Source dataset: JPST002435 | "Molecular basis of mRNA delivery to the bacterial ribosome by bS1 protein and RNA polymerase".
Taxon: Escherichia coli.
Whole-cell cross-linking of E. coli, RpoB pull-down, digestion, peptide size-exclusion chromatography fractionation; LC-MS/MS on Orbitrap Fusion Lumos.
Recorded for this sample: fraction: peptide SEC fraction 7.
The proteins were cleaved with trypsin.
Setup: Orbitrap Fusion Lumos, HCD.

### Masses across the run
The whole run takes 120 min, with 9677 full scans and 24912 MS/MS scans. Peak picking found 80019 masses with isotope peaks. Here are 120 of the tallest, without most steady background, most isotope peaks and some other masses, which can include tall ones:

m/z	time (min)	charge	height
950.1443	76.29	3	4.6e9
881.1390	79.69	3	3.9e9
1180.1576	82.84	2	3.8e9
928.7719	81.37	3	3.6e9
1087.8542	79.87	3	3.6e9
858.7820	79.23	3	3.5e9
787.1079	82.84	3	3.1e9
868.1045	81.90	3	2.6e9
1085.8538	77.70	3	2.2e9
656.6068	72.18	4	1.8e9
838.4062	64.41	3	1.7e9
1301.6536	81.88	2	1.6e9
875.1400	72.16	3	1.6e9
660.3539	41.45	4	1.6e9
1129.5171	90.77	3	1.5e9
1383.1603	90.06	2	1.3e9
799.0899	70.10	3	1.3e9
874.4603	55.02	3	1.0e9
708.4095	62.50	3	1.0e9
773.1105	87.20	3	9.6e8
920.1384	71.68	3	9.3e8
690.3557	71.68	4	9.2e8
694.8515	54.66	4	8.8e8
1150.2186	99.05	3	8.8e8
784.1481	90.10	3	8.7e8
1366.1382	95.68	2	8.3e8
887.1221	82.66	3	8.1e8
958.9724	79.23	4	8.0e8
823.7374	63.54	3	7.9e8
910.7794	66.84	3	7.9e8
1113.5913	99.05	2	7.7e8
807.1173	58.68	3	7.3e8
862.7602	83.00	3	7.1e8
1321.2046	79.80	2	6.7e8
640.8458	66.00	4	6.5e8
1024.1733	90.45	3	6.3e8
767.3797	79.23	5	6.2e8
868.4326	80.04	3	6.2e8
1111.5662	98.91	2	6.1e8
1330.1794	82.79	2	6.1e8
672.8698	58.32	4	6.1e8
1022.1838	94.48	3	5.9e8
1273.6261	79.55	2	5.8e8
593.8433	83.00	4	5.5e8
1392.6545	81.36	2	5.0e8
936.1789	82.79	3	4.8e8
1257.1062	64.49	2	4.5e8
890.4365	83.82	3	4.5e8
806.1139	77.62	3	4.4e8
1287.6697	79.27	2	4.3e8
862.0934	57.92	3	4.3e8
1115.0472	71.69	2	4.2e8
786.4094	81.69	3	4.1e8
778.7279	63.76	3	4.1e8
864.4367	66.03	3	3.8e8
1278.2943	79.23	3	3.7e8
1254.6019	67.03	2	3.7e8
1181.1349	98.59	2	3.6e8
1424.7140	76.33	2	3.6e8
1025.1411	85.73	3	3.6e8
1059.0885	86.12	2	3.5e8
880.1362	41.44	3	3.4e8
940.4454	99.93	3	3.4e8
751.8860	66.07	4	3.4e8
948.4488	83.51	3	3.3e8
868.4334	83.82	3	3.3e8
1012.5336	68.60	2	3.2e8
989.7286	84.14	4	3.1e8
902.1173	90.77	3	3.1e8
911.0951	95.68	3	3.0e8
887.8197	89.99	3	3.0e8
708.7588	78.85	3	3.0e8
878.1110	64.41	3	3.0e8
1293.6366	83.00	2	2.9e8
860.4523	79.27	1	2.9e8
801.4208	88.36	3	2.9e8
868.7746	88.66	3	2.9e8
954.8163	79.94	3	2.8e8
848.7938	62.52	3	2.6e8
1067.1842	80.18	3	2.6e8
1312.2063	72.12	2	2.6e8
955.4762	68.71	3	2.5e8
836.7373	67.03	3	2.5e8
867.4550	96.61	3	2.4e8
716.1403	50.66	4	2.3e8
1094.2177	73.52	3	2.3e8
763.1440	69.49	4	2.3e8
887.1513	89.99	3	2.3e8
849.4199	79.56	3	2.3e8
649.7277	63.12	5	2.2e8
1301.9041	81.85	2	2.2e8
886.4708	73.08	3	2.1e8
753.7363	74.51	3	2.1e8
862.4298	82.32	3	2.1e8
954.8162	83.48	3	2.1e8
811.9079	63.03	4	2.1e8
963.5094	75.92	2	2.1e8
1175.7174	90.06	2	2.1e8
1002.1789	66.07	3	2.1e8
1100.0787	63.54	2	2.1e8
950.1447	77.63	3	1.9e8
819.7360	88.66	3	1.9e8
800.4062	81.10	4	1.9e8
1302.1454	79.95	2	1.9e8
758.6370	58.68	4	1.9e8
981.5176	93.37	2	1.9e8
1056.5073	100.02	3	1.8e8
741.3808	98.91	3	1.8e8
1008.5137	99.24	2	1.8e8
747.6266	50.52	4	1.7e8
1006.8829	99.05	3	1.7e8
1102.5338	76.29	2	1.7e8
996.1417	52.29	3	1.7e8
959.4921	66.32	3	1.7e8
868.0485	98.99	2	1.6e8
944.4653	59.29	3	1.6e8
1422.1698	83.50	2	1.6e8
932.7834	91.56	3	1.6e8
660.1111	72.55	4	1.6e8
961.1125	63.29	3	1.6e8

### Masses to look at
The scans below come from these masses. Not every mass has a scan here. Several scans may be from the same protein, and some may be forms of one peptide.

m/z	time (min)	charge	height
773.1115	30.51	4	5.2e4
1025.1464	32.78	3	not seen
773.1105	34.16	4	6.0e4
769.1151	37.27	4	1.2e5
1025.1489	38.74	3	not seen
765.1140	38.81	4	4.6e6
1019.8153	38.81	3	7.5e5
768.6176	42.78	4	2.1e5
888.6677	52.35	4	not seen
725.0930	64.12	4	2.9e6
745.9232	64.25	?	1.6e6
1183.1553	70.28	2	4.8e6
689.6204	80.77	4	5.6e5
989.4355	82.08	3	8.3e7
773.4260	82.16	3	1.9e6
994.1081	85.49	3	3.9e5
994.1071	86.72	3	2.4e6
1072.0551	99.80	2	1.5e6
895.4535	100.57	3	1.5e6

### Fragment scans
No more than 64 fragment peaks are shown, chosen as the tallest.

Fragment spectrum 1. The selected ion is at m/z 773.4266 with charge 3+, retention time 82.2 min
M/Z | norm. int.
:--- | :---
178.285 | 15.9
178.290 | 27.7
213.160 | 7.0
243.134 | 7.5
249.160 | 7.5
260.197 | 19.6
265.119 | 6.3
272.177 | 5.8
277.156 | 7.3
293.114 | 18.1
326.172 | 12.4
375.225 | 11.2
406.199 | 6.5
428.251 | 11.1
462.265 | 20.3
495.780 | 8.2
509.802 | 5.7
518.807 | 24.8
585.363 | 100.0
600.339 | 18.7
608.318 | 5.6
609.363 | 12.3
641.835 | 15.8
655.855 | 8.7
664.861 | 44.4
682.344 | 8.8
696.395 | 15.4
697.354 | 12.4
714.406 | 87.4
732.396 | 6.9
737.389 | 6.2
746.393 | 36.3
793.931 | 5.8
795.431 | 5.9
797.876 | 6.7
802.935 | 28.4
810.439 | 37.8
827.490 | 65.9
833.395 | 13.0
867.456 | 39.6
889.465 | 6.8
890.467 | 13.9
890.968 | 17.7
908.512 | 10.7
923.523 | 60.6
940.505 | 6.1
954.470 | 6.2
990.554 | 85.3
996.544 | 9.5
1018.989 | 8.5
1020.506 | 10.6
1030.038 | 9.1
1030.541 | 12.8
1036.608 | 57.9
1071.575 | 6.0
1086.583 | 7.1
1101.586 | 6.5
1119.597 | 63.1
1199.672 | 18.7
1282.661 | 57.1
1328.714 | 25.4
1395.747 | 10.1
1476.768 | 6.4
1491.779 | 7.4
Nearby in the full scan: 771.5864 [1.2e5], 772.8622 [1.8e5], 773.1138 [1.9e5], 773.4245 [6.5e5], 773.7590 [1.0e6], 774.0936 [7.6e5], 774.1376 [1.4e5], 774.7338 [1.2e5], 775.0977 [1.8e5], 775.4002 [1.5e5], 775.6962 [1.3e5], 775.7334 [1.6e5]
Possible peptides: {"KPTTPGDILLYEYLEPLDLK": 0.99}
Source protein: Uncharacterized HTH-type transcriptional regulator YbaQ (ybaQ, P0A9T6)
Fragment annotation: 585.363 = y5; 714.406 = y6; 990.554 = y8; 827.490 = y7; 1119.597 = y9; 923.523 = b9; 1036.608 = b10; 1282.661 = y10; 664.861 = b12++; 867.456 = b15++; 810.439 = b8; 746.393 = b13++; 802.935 = b14++; 1328.714 = b12; 518.807 = b10++; 462.265 = b9++; 260.197 = y2; 1199.672 = b11; 600.339 = b11++; 293.114 = int. YE; 641.835 = y10++; 696.395 = y6-H2O; 1030.541 = b18++ M+1; 697.354 = b7; 326.172 = int. PLD; 609.363 = int. PGDILL; 375.225 = y3; 428.251 = b4; 1395.747 = y11; 996.544 = y17++; 1030.038 = b18++; 655.855 = b12-H2O++; 495.780 = y8++; 243.134 = int. LE; 249.160 = int. LY-CO; 1491.779 = b13; 277.156 = int. LY; 1086.583 = b19++; 1101.586 = y9-H2O; 406.199 = int. LYE; 265.119 = int. YE-CO; 737.389 = b13-H2O++; 793.931 = b14-H2O++; 509.802 = b10-H2O++

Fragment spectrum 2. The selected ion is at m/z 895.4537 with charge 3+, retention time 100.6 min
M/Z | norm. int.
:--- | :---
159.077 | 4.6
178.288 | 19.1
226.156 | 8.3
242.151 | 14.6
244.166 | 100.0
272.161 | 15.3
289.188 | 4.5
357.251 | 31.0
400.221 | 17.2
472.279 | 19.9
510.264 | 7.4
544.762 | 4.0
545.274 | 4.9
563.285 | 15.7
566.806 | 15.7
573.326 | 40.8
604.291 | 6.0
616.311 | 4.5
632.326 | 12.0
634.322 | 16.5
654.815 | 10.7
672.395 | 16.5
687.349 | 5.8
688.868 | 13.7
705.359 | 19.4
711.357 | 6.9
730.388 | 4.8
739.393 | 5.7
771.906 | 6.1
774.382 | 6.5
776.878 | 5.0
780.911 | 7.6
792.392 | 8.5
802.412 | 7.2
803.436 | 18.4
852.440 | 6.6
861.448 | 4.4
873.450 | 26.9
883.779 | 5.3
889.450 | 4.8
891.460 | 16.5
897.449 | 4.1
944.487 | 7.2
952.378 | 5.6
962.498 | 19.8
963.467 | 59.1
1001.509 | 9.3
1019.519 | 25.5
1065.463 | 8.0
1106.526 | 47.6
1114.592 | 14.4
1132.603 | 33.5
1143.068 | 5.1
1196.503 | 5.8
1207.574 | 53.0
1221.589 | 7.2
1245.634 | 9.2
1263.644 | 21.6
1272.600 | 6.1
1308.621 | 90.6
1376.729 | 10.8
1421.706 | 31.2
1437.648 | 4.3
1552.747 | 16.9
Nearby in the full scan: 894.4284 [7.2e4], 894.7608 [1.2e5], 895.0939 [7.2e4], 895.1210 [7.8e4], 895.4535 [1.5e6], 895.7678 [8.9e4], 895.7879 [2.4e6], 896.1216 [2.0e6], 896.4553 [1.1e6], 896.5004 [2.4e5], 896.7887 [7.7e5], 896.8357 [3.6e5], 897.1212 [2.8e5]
Possible peptides: {"SALQYAASVAGLMITTE(+14.02)C(+57.02)MVTDLPK": 0.90}
Source protein: Chaperonin GroEL (groEL, P0A6F7)
Fragment annotation: 244.166 = y2; 1308.621 = y11; 963.467 = y8; 1207.574 = y10; 1106.526 = y9; 573.326 = y5; 1132.603 = b12; 1421.706 = y12; 357.251 = y3; 873.450 = b9-H2O; 1019.519 = b11; 1263.644 = b13; 472.279 = y4; 962.498 = b10; 705.359 = b7; 803.436 = y7; 400.221 = b4; 1552.747 = y13; 634.322 = b6; 891.460 = b9; 672.395 = y6; 563.285 = b5; 272.161 = b3; 242.151 = int. LQ; 1114.592 = b12-H2O; 1376.729 = b14; 654.815 = y11++; 1001.509 = b11-H2O; 1245.634 = b13-H2O; 792.392 = b8; 226.156 = y2-H2O; 944.487 = b10-H2O; 711.357 = y12++; 774.382 = b8-H2O; 604.291 = y10++; 687.349 = b7-H2O; 1143.068 = y21++; 776.878 = y13++; 545.274 = b5-H2O; 889.450 = p-H2O+++; 159.077 = b2; 616.311 = b6-H2O; 897.449 = y16++; 544.762 = y9-H2O++

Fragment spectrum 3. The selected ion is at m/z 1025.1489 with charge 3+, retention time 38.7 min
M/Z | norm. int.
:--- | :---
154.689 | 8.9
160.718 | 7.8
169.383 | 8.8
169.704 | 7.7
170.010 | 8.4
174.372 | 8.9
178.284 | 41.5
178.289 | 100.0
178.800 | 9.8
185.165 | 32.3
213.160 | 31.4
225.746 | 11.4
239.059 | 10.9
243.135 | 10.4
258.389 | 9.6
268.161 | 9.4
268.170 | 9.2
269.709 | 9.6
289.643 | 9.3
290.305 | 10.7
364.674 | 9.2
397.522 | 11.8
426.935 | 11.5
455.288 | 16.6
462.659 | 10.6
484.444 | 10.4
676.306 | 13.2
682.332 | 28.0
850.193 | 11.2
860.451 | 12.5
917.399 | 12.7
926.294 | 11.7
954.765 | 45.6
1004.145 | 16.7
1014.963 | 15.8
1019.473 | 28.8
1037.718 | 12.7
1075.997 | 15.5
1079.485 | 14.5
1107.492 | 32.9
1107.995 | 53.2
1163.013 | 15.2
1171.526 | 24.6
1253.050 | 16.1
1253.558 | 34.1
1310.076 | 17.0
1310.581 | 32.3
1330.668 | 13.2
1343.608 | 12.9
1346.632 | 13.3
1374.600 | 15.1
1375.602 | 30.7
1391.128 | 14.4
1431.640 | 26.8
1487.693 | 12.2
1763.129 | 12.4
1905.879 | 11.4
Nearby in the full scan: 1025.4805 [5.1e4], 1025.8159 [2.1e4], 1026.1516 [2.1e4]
Possible peptides: {"LVIENYQGEGEM(+15.99)VTMPNHPNKPEMGSR": 0.45, "LVIENYQGEGEMVTM(+15.99)PNHPNKPEMGSR": 0.40}
Source protein: Glutamine--tRNA ligase (glnS, P00962)
Fragment annotation, assuming the first: 1107.995 = y20++ M+1; 1253.558 = y22++ M+1; 1107.492 = y20++; 185.165 = a2; 1310.581 = y23++ M+1; 213.160 = b2; 1019.473 = p-NH3+++; 682.332 = y12++; 1171.526 = y21++; 1310.076 = y23++; 455.288 = b4; 1253.050 = y22++; 1163.013 = y21-NH3++; 1374.600 = y24++; 1346.632 = y12-NH3; 676.306 = y6; 860.451 = b7

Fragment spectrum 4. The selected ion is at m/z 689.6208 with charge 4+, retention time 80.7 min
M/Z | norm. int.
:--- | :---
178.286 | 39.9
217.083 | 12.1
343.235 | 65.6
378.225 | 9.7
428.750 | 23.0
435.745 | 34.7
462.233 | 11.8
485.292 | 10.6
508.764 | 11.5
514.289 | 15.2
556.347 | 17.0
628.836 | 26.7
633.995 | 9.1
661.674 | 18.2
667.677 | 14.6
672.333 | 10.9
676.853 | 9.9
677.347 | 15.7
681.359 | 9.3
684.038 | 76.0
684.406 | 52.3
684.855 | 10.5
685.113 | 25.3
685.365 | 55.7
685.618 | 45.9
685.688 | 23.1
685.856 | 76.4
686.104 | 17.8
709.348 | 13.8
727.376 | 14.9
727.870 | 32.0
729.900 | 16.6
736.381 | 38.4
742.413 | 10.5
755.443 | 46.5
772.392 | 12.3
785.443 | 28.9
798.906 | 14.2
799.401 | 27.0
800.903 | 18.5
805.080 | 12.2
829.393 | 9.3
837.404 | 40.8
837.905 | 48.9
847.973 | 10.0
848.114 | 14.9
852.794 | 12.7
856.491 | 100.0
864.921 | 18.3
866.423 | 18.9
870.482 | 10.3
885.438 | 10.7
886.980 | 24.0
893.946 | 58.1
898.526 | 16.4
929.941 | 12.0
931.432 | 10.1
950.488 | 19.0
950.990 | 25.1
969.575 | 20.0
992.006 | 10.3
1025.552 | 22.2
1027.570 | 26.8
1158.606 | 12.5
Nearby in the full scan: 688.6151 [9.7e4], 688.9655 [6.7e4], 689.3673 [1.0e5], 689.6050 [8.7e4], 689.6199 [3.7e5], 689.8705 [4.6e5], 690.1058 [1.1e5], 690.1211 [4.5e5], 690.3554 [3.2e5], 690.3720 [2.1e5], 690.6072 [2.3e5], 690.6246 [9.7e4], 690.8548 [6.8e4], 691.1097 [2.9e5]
Possible peptides: {"GQKPGEGYNIQQMLEILTAQNVPVK": 0.90}
Source protein: Protein YchN (ychN, P0AB53)
Fragment annotation: 856.491 = y8; 343.235 = y3; 893.946 = b16++; 685.365 = p-NH3++++; 684.406 = y6; 837.905 = b15++ M+1; 755.443 = y7; 685.618 = p-NH3++++ M+1; 837.404 = b15++; 685.113 = p-H2O++++; 950.990 = b17++ M+1; 428.750 = y8++; 969.575 = y9; 950.488 = b17++; 556.347 = y5; 885.438 = b16-NH3++; 485.292 = y9++; 992.006 = b18-H2O++; 931.432 = b9; 378.225 = y7++

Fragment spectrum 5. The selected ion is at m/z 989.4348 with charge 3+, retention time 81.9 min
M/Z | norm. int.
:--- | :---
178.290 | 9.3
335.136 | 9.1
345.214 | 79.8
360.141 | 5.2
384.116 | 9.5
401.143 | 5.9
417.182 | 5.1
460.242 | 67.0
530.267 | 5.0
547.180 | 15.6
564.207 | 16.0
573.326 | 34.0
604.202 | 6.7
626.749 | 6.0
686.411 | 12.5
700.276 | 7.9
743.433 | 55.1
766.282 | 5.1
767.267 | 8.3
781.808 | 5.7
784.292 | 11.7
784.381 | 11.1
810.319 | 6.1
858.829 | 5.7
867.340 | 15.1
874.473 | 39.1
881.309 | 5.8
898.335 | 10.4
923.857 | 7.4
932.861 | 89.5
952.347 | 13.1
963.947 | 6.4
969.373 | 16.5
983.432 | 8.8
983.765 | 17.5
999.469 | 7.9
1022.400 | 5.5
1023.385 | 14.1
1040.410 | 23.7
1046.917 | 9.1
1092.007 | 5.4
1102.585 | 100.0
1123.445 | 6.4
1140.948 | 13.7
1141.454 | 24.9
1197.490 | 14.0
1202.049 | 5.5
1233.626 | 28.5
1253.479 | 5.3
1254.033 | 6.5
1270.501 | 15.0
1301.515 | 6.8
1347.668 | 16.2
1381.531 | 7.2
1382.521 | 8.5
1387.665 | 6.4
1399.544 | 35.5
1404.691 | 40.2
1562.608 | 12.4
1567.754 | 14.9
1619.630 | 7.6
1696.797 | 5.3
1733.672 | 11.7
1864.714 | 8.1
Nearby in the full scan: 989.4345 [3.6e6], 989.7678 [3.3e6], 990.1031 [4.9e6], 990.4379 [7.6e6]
Possible peptides: {"GGDGNYGYNAATEEYGNMIDMGILDPTK": 0.99}
Source protein: Chaperonin GroEL (groEL, P0A6F7)
Fragment annotation: 1102.585 = y10; 345.214 = y3; 460.242 = y4; 743.433 = y7; 1404.691 = y13; 874.473 = y8; 1399.544 = b14; 573.326 = y5; 1233.626 = y11; 1141.454 = b12; 1040.410 = b11; 983.765 = p-NH3+++; 969.373 = b10; 1347.668 = y12; 564.207 = b6; 547.180 = b6-NH3; 1270.501 = b13; 1567.754 = y14; 1023.385 = b11-NH3; 952.347 = b10-NH3; 686.411 = y6; 1562.608 = b15; 1733.672 = b17; 784.292 = b8; 784.381 = y14++; 898.335 = b9; 384.116 = b5-NH3; 335.136 = int. GNY; 983.432 = p-H2O+++; 1382.521 = b14-NH3; 767.267 = b8-NH3; 1864.714 = b18; 999.469 = y18++; 1619.630 = b16; 1381.531 = b14-H2O; 604.202 = b7-NH3; 1123.445 = b12-H2O; 1387.665 = y13-NH3; 963.947 = y17++; 401.143 = b5; 881.309 = b9-NH3; 1202.049 = y22++; 1022.400 = b11-H2O; 1092.007 = y20++; 1253.479 = b13-NH3; 1696.797 = y15; 360.141 = int. TEE; 766.282 = b8-H2O; 417.182 = int. IDMG

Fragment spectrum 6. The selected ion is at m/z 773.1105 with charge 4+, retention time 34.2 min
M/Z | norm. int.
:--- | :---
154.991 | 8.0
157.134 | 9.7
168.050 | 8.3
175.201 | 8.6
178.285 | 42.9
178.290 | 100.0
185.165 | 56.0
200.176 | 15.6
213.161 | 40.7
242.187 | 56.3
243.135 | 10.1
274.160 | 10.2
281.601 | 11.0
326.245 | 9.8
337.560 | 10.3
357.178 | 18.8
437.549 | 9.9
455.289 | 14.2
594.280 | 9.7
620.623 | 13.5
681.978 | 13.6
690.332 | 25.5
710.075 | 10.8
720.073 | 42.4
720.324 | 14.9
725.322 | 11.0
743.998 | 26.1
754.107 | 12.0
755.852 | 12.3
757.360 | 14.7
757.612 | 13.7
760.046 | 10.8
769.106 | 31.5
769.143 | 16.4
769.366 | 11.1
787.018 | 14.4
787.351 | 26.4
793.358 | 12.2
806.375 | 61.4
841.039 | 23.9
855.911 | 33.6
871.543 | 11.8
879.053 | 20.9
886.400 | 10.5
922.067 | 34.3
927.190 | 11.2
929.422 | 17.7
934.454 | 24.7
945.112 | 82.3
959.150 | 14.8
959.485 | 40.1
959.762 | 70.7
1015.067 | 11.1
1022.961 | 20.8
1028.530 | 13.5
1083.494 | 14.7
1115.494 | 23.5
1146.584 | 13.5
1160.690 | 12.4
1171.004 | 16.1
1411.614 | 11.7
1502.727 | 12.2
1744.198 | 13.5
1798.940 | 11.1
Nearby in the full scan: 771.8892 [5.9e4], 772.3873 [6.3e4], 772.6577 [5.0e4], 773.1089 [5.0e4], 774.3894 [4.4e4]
Possible peptides: {"LVIENYQGEGEM(+15.99)VTMPNHPNKPEM(+15.99)GSR": 0.90}
Source protein: Glutamine--tRNA ligase (glnS, P00962)
Fragment annotation: 959.762 = y25+++; 806.375 = y14++; 185.165 = a2; 720.073 = y25++++; 213.161 = b2; 922.067 = y24+++; 855.911 = y15++; 743.998 = y20+++; 690.332 = y12++; 934.454 = y8; 841.039 = y22+++; 1115.494 = y20++; 879.053 = y23+++; 357.178 = int. IEN; 929.422 = y16++; 1171.004 = y21-NH3++; 720.324 = y25++++ M+1; 1083.494 = y20-CH4SO++; 455.289 = b4; 681.978 = y18+++; 755.852 = y13++; 326.245 = b3

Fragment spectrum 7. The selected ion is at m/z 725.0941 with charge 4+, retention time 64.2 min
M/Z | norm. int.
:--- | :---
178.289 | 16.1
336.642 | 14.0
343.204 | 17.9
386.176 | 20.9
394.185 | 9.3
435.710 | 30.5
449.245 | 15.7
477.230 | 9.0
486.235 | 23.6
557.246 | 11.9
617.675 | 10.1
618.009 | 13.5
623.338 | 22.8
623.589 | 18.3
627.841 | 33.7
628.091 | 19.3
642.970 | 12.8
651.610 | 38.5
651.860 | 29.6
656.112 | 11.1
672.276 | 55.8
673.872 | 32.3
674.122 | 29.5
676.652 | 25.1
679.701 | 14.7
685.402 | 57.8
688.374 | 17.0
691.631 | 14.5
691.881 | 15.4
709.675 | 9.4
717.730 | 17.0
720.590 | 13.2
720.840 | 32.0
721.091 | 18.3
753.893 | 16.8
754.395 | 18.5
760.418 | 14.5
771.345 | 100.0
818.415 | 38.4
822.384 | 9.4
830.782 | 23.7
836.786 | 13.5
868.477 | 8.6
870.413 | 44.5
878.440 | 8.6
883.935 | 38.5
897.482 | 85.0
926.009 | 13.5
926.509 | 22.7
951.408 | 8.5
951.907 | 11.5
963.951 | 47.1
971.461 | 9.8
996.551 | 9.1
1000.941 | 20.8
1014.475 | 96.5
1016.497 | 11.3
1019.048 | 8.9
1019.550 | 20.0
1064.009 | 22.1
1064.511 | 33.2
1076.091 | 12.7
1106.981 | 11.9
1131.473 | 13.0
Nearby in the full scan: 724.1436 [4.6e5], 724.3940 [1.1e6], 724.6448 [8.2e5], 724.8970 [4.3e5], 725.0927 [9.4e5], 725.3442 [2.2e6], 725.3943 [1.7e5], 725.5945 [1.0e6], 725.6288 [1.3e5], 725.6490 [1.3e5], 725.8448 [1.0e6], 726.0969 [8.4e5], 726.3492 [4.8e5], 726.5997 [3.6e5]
Possible peptides: {"HAGQYDVVTC(+57.02)MEMLEHVPDPQSVVR": 0.99}
Source protein: Ubiquinone biosynthesis O-methyltransferase (ubiG, Q8XE29)
Fragment annotation: 771.345 = b7; 1014.475 = y17++; 897.482 = y8; 685.402 = y6; 672.276 = b6; 963.951 = y16++; 870.413 = b8; 883.935 = y15++; 818.415 = y14++; 1064.511 = y18++ M+1; 720.840 = p-NH3++++; 435.710 = b8++; 676.652 = y17+++; 486.235 = b9++; 1064.009 = y18++; 386.176 = b7++; 1000.941 = b17++; 754.395 = y13++ M+1; 721.091 = p-NH3++++ M+1; 343.204 = y6++; 688.374 = y12++; 753.893 = y13++; 449.245 = y8++; 336.642 = b6++; 720.590 = p-H2O++++; 642.970 = y16+++; 1106.981 = b19++; 557.246 = b5; 951.907 = b16++ M+1; 971.461 = b9; 709.675 = y18+++; 394.185 = b4; 996.551 = y9; 477.230 = b9-H2O++; 951.408 = b16++

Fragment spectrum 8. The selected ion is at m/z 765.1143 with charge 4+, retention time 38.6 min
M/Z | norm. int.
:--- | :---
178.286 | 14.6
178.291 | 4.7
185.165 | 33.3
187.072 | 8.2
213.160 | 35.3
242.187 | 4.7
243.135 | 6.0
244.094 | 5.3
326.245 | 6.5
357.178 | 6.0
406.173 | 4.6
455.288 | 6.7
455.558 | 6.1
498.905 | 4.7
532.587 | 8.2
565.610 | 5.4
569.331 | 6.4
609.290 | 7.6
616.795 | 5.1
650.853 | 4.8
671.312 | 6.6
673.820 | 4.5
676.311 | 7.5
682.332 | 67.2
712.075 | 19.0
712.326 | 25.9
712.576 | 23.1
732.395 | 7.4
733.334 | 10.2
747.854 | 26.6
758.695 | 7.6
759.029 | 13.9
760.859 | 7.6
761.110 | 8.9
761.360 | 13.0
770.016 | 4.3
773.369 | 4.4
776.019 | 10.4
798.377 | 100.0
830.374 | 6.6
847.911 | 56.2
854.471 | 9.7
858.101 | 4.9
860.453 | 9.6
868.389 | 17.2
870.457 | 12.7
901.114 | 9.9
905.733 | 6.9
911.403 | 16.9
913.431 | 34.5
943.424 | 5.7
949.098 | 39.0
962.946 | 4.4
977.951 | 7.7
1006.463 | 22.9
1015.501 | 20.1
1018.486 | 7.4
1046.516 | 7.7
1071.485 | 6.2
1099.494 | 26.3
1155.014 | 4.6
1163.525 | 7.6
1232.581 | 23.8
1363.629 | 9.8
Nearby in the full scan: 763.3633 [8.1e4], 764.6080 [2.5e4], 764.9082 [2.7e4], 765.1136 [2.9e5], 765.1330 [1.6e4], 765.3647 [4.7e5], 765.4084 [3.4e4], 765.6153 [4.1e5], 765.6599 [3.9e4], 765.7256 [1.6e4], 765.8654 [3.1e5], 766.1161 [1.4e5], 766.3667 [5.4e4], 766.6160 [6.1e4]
Against scan 6, the neutral mass is about 31.98 Da lighter. The peaks in common include scan 6's b2, b3 and b4. Moved by the same mass, divided by the ion's charge: scan 6's y16++ to 913.431, y18+++ to 671.312, y20++ to 1099.494, y20+++ to 733.334, y22+++ to 830.374.
Possible peptides: {"LVIENYQGEGEMVTMPNHPNKPEMGSR": 0.99}
Source protein: Glutamine--tRNA ligase (glnS, P00962)
Fragment annotation: 798.377 = y14++; 682.332 = y12++; 847.911 = y15++; 949.098 = y25+++; 213.160 = b2; 913.431 = y16++; 185.165 = a2; 747.854 = y13++; 1099.494 = y20++; 712.326 = y25++++ M+1; 1232.581 = b11; 712.576 = y25++++ M+2; 1006.463 = y18++; 1015.501 = y9; 712.075 = y25++++; 868.389 = y23+++; 911.403 = y24+++; 761.360 = p-NH3++++ M+2; 776.019 = y21+++; 733.334 = y20+++; 1363.629 = b12; 860.453 = b7; 761.110 = p-NH3++++ M+1; 532.587 = y14+++; 187.072 = int. GE; 977.951 = y17++; 1046.516 = b9; 760.859 = p-NH3++++; 609.290 = y16+++; 1163.525 = y21++; 676.311 = y6; 732.395 = b6; 455.288 = b4; 671.312 = y18+++; 830.374 = y22+++; 326.245 = b3; 569.331 = b5; 357.178 = int. IEN; 243.135 = int. IE; 565.610 = y15+++; 244.094 = int. EN; 498.905 = y13+++; 1155.014 = y21-NH3++; 406.173 = int. NYQ; 673.820 = y12-NH3++

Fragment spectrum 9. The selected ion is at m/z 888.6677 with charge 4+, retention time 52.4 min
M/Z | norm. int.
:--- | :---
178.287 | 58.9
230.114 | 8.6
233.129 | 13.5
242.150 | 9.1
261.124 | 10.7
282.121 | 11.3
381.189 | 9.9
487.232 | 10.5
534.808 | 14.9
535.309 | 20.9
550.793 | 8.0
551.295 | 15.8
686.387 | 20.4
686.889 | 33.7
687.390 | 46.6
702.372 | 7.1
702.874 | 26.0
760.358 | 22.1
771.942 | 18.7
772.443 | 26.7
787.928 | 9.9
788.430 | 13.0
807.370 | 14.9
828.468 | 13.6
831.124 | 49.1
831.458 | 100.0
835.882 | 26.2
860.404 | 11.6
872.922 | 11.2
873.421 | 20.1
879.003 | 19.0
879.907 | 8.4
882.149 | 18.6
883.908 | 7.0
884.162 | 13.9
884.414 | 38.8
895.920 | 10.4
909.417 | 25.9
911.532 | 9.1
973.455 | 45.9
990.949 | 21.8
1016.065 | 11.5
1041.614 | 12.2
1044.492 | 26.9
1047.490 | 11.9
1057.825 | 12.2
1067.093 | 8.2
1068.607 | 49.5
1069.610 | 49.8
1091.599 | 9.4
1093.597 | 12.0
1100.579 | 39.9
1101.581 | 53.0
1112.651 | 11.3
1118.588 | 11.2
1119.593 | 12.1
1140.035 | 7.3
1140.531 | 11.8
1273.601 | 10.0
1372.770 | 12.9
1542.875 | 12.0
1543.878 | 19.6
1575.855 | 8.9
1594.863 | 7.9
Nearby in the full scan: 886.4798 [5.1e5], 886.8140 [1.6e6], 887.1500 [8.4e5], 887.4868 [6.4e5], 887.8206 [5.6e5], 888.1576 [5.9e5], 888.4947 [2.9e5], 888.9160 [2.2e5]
Possible peptides: {"GSHVADADRYDLGQGAGFYLNATQAPWNEHYK": 0.90}
Source protein: S-formylglutathione hydrolase FrmB (frmB, Q8X5J5)
Fragment annotation: 973.455 = y7; 884.414 = p-NH3++++; 1044.492 = y8; 835.882 = b17++; 909.417 = b9; 760.358 = b22+++; 990.949 = b19++; 807.370 = b16++; 884.162 = p-H2O++++; 1057.825 = y28+++; 1047.490 = b20++; 1140.531 = b22++ M+1; 860.404 = b25+++; 282.121 = b3; 487.232 = y7++; 1273.601 = y10; 381.189 = b4; 1140.035 = b22++

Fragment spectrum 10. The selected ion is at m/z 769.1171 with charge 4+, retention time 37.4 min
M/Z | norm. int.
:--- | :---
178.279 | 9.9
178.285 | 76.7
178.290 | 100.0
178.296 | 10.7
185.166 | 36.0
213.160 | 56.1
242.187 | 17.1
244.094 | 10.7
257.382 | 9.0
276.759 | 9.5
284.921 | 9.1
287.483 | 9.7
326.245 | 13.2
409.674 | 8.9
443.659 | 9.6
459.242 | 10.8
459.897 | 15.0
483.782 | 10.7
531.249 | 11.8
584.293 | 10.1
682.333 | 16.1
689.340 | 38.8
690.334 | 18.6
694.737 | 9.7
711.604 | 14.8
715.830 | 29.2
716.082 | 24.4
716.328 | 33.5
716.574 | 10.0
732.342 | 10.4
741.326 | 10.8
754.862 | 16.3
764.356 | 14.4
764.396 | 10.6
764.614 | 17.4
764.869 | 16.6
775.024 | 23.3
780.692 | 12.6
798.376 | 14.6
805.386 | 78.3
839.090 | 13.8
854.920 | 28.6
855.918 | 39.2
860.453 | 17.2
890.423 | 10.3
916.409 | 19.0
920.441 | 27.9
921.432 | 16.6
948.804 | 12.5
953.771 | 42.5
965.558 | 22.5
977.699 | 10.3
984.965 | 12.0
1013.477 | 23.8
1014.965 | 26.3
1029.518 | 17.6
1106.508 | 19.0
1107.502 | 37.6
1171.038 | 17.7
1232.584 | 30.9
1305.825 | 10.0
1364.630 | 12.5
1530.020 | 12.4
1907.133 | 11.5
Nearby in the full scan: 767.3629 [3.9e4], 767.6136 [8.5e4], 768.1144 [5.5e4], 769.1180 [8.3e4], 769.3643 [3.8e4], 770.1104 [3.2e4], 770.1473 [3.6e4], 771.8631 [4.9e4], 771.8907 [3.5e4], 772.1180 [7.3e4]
Possible peptides: {"LVIENYQGEGEMVTM(+15.99)PNHPNKPEMGSR": 0.25, "LVIENYQGEGEMVTMPNHPNKPEM(+15.99)GSR": 0.20, "LVIENYQGEGEM(+15.99)VTMPNHPNKPEMGSR": 0.15}
Source protein: Glutamine--tRNA ligase (glnS, P00962), if the peptide is right
Fragment annotation, assuming the first: 213.160 = b2; 1107.502 = y20++; 185.166 = a2; 1232.584 = b11; 764.614 = p-H2O++++; 860.453 = b7; 764.869 = p-H2O++++ M+1; 921.432 = y16++; 682.333 = y12++; 326.245 = b3; 244.094 = int. GEG

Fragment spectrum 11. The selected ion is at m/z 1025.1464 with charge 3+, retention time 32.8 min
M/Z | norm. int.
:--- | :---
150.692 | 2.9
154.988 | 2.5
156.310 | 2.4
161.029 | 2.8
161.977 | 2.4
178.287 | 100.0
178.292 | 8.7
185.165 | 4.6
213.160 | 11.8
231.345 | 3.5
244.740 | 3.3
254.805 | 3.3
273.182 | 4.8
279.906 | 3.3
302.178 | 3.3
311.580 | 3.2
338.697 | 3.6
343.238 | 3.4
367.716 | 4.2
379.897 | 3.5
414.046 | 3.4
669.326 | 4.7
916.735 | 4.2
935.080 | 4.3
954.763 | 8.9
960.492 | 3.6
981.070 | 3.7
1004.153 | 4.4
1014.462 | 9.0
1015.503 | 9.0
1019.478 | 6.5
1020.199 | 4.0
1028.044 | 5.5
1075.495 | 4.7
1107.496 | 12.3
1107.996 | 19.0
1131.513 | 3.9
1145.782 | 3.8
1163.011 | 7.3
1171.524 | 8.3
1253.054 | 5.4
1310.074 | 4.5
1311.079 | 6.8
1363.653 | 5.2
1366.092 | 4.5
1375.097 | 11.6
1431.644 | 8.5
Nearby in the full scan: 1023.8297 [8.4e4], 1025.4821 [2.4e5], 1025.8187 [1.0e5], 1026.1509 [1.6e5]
Relative to scan 6, this peptide measures about 16.00 Da lighter. Recurring here: that scan's b2. Shifted by that mass, divided by the ion's charge: that scan's y20++ to 1107.496, y24+++ to 916.735.
Possible peptides: {"LVIENYQGEGEMVTM(+15.99)PNHPNKPEMGSR": 0.50, "LVIENYQGEGEM(+15.99)VTMPNHPNKPEMGSR": 0.40}
Source protein: Glutamine--tRNA ligase (glnS, P00962)
Fragment annotation, assuming the first: 1107.996 = y20++ M+1; 1107.496 = y20++; 213.160 = b2; 1014.462 = y18++; 1015.503 = y9; 1171.524 = y21++; 1163.011 = y21-NH3++; 1019.478 = p-NH3+++; 1253.054 = y22++; 1363.653 = y12; 1075.495 = y20-CH4SO++; 185.165 = a2; 1310.074 = y23++; 1366.092 = y24-NH3++; 916.735 = y24+++

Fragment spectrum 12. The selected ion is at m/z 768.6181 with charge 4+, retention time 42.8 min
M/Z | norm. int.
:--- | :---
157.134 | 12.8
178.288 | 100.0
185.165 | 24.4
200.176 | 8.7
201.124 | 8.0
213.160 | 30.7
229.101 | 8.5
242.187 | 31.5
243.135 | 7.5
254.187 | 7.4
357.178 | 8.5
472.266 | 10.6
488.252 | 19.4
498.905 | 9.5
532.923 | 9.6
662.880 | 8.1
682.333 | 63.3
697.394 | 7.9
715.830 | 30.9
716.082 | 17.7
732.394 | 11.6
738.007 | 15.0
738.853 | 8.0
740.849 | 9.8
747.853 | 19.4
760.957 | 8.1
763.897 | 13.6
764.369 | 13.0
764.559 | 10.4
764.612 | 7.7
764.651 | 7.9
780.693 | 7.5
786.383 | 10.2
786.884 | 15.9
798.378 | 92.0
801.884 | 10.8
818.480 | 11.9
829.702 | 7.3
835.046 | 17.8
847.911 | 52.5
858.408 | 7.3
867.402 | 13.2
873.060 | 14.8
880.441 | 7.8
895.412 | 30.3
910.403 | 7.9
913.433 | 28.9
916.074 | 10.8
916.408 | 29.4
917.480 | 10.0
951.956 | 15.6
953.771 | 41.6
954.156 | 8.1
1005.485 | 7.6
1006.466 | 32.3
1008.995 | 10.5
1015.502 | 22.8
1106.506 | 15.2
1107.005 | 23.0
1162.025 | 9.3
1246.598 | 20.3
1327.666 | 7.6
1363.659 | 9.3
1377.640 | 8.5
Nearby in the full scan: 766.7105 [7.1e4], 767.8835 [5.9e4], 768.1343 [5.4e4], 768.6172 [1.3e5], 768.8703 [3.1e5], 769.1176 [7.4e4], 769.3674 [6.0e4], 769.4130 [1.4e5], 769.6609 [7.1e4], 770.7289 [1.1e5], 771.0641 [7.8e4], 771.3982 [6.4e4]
Against scan 8, the neutral mass is about 14.02 Da heavier. Shared peaks include scan 8's y9, y12++, y13++, y13+++, y14++, y15++, y16++ and y18++. Shifted by that mass, divided by the ion's charge: scan 8's b11 to 1246.598, b12 to 1377.640, y20++ to 1106.506, y20+++ to 738.007, y21+++ to 780.693.
Possible peptides: {"LVIENYQGE(+14.02)GEMVTMPNHPNKPEMGSR": 0.85, "LVIENYQGEGE(+14.02)MVTMPNHPNKPEMGSR": 0.05}
Source protein: Glutamine--tRNA ligase (glnS, P00962)
Fragment annotation, assuming the first: 798.378 = y14++; 682.333 = y12++; 847.911 = y15++; 953.771 = y25+++; 1006.466 = y18++; 213.160 = b2; 916.408 = y24+++ M+1; 913.433 = y16++; 185.165 = a2; 1107.005 = y20++ M+1; 1015.502 = y9; 1246.598 = b11; 747.853 = y13++; 835.046 = y22+++; 1106.506 = y20++; 738.007 = y20+++; 873.060 = y23+++; 732.394 = b6; 916.074 = y24+++; 917.480 = b8; 498.905 = y13+++; 1162.025 = y21-NH3++; 1363.659 = y12; 1377.640 = b12; 229.101 = int. MP; 357.178 = int. IEN; 201.124 = int. VT; 738.853 = y13-H2O++; 780.693 = y21+++; 243.135 = int. IE

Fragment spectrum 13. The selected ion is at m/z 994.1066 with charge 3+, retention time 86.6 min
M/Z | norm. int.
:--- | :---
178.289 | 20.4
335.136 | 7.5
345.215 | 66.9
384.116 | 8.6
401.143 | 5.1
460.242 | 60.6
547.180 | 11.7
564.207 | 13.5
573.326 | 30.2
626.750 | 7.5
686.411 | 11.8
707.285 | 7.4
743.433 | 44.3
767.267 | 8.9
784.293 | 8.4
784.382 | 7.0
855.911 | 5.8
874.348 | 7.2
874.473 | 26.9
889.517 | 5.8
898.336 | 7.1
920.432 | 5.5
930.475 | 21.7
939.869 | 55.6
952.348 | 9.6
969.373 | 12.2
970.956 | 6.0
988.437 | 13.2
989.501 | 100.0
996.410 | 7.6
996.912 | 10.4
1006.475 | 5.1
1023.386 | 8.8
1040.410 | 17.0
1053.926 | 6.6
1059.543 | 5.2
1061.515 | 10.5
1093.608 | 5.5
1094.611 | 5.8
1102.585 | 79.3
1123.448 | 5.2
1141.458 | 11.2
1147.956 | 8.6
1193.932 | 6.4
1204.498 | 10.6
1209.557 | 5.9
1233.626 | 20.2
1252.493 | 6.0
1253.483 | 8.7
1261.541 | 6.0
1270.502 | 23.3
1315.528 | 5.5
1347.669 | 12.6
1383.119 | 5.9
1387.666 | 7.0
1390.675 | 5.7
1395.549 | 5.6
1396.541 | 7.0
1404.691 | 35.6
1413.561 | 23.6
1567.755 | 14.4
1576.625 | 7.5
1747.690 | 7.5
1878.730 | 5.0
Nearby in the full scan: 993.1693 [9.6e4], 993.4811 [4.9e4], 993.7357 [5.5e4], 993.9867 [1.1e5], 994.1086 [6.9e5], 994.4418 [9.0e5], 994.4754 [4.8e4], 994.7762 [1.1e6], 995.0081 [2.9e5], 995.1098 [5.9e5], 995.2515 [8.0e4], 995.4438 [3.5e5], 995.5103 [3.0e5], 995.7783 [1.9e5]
Against scan 5, this peptide measures about 14.02 Da heavier. The peaks in common include that scan's y7, y8, y10, y11, y12, y13, y14 and y14++. Shifted by that mass, divided by the ion's charge: that scan's b14 to 1413.561, b15 to 1576.625, b17 to 1747.690, b18 to 1878.730, y17++ to 970.956.
Possible peptides: {"GGDGNYGYNAATEE(+14.02)YGNMIDMGILDPTK": 0.90}
Source protein: Chaperonin GroEL (groEL, P0A6F7)
Fragment annotation: 989.501 = y9; 1102.585 = y10; 345.215 = y3; 460.242 = y4; 743.433 = y7; 1404.691 = y13; 573.326 = y5; 874.473 = y8; 1413.561 = b14; 1270.502 = b13; 1233.626 = y11; 1040.410 = b11; 1567.755 = y14; 564.207 = b6; 988.437 = p-NH3+++; 1347.669 = y12; 969.373 = b10; 686.411 = y6; 547.180 = b6-NH3; 1141.458 = b12; 952.348 = b10-NH3; 767.267 = b8-NH3; 1023.386 = b11-NH3; 1253.483 = b13-NH3; 384.116 = b5-NH3; 784.293 = b8; 335.136 = int. GNY; 1747.690 = b17; 1576.625 = b15; 898.336 = b9; 784.382 = y14++; 1396.541 = b14-NH3; 1387.666 = y13-NH3; 1252.493 = b13-H2O; 970.956 = y17++; 855.911 = y15++; 1395.549 = b14-H2O; 920.432 = y16++; 1123.448 = b12-H2O; 401.143 = b5; 1006.475 = y18++; 1878.730 = b18

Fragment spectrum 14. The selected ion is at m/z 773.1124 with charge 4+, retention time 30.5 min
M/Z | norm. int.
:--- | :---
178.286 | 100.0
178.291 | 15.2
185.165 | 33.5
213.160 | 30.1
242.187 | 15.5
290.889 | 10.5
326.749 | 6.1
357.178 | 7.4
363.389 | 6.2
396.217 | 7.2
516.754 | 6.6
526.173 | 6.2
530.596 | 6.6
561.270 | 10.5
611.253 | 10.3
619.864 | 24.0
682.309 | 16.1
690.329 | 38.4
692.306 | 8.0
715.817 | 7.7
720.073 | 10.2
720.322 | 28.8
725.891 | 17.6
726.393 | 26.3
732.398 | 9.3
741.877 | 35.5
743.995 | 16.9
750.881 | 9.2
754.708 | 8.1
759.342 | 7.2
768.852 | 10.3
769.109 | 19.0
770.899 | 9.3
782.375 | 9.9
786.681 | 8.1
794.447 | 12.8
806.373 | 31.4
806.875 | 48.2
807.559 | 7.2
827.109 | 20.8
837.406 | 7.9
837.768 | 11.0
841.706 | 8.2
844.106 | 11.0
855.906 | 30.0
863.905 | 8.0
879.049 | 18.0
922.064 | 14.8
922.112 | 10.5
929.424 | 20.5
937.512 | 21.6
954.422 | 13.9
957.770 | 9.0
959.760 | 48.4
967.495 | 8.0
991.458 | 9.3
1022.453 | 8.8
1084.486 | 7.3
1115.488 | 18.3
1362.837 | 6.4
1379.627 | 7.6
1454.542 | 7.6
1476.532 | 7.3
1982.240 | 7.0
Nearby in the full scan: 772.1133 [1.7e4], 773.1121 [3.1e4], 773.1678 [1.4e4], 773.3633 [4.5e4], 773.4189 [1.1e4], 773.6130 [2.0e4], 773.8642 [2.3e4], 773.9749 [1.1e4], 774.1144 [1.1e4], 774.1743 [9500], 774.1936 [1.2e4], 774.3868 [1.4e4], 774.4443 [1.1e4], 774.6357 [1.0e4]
Same precursor as scan 6, but 4 min earlier. Recurring here: scan 6's y15++, y16++, y20++, y20+++, y23+++, y24+++, y25+++ and y25++++.
Possible peptides: {"LVIENYQGEGEM(+15.99)VTMPNHPNKPEM(+15.99)GSR": 0.80, "LVIENYQGEGEMVTM(+15.99)PNHPNKPEM(+15.99)GSR": 0.10}
Source protein: Glutamine--tRNA ligase (glnS, P00962)
Fragment annotation, assuming the first: 959.760 = y25+++; 806.875 = y14++ M+1; 690.329 = y12++; 185.165 = a2; 806.373 = y14++; 213.160 = b2; 855.906 = y15++; 720.322 = y25++++ M+1; 929.424 = y16++; 769.109 = p-NH3++++ M+1; 1115.488 = y20++; 879.049 = y23+++; 743.995 = y20+++; 922.064 = y24+++; 768.852 = p-NH3++++; 720.073 = y25++++; 732.398 = b6; 1022.453 = y18++; 786.681 = y21+++; 692.306 = y6; 967.495 = y9-CH4SO; 1379.627 = b12; 357.178 = int. IEN

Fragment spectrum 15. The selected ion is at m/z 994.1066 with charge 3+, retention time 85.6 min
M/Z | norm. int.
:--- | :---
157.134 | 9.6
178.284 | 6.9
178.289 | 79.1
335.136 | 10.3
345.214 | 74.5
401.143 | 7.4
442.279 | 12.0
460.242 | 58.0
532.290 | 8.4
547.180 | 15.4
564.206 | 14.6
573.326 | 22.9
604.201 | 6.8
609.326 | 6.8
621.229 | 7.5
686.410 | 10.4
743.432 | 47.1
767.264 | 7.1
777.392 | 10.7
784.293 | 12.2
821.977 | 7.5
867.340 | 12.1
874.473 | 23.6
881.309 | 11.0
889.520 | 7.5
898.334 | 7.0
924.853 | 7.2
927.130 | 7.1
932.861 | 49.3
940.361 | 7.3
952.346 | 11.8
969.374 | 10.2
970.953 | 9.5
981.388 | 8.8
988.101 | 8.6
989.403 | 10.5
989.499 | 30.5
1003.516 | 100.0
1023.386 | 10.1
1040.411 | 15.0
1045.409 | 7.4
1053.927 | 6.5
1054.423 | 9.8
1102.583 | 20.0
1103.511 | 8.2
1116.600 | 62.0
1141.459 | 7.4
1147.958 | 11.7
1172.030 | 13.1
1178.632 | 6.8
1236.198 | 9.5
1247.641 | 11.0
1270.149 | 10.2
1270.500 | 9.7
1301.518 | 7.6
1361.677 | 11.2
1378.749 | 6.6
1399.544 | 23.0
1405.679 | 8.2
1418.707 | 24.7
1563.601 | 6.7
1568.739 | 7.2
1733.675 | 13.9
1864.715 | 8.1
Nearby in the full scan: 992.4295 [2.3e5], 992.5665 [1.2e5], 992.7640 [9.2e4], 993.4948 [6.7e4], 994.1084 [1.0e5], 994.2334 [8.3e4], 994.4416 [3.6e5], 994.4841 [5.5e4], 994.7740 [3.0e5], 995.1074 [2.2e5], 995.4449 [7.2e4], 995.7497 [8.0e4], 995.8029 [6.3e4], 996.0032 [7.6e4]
Possible peptides: no confident match

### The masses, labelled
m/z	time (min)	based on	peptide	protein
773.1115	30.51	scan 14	LVIENYQGEGEM(+15.99)VTMPNHPNKPEM(+15.99)GSR (site uncertain)	glnS
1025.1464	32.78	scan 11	LVIENYQGEGEMVTM(+15.99)PNHPNKPEMGSR (site uncertain)	glnS
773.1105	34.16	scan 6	LVIENYQGEGEM(+15.99)VTMPNHPNKPEM(+15.99)GSR	glnS
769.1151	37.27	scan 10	LVIENYQGEGEMVTM(+15.99)PNHPNKPEMGSR (only a guess)	glnS, if the peptide is right
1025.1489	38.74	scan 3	LVIENYQGEGEM(+15.99)VTMPNHPNKPEMGSR (site uncertain)	glnS
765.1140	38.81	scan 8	LVIENYQGEGEMVTMPNHPNKPEMGSR	glnS
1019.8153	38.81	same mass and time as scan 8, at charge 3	LVIENYQGEGEMVTMPNHPNKPEMGSR	glnS
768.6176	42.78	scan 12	LVIENYQGE(+14.02)GEMVTMPNHPNKPEMGSR (site uncertain)	glnS
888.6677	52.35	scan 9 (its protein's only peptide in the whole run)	GSHVADADRYDLGQGAGFYLNATQAPWNEHYK	frmB (rests on one peptide)
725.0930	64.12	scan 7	HAGQYDVVTC(+57.02)MEMLEHVPDPQSVVR	ubiG
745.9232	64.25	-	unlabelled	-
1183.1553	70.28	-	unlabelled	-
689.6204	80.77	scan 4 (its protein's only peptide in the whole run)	GQKPGEGYNIQQMLEILTAQNVPVK	ychN (rests on one peptide)
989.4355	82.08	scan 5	GGDGNYGYNAATEEYGNMIDMGILDPTK	groEL
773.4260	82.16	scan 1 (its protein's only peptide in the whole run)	KPTTPGDILLYEYLEPLDLK	ybaQ (rests on one peptide)
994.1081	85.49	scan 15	unlabelled	-
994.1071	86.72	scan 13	GGDGNYGYNAATEE(+14.02)YGNMIDMGILDPTK	groEL
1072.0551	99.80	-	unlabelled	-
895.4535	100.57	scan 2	SALQYAASVAGLMITTE(+14.02)C(+57.02)MVTDLPK	groEL

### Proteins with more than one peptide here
- Scans 2, 5 and 13: 2 peptides of Chaperonin GroEL (groEL, P0A6F7). These scans cover residues 471-498 and 502-526 of its 548 residues.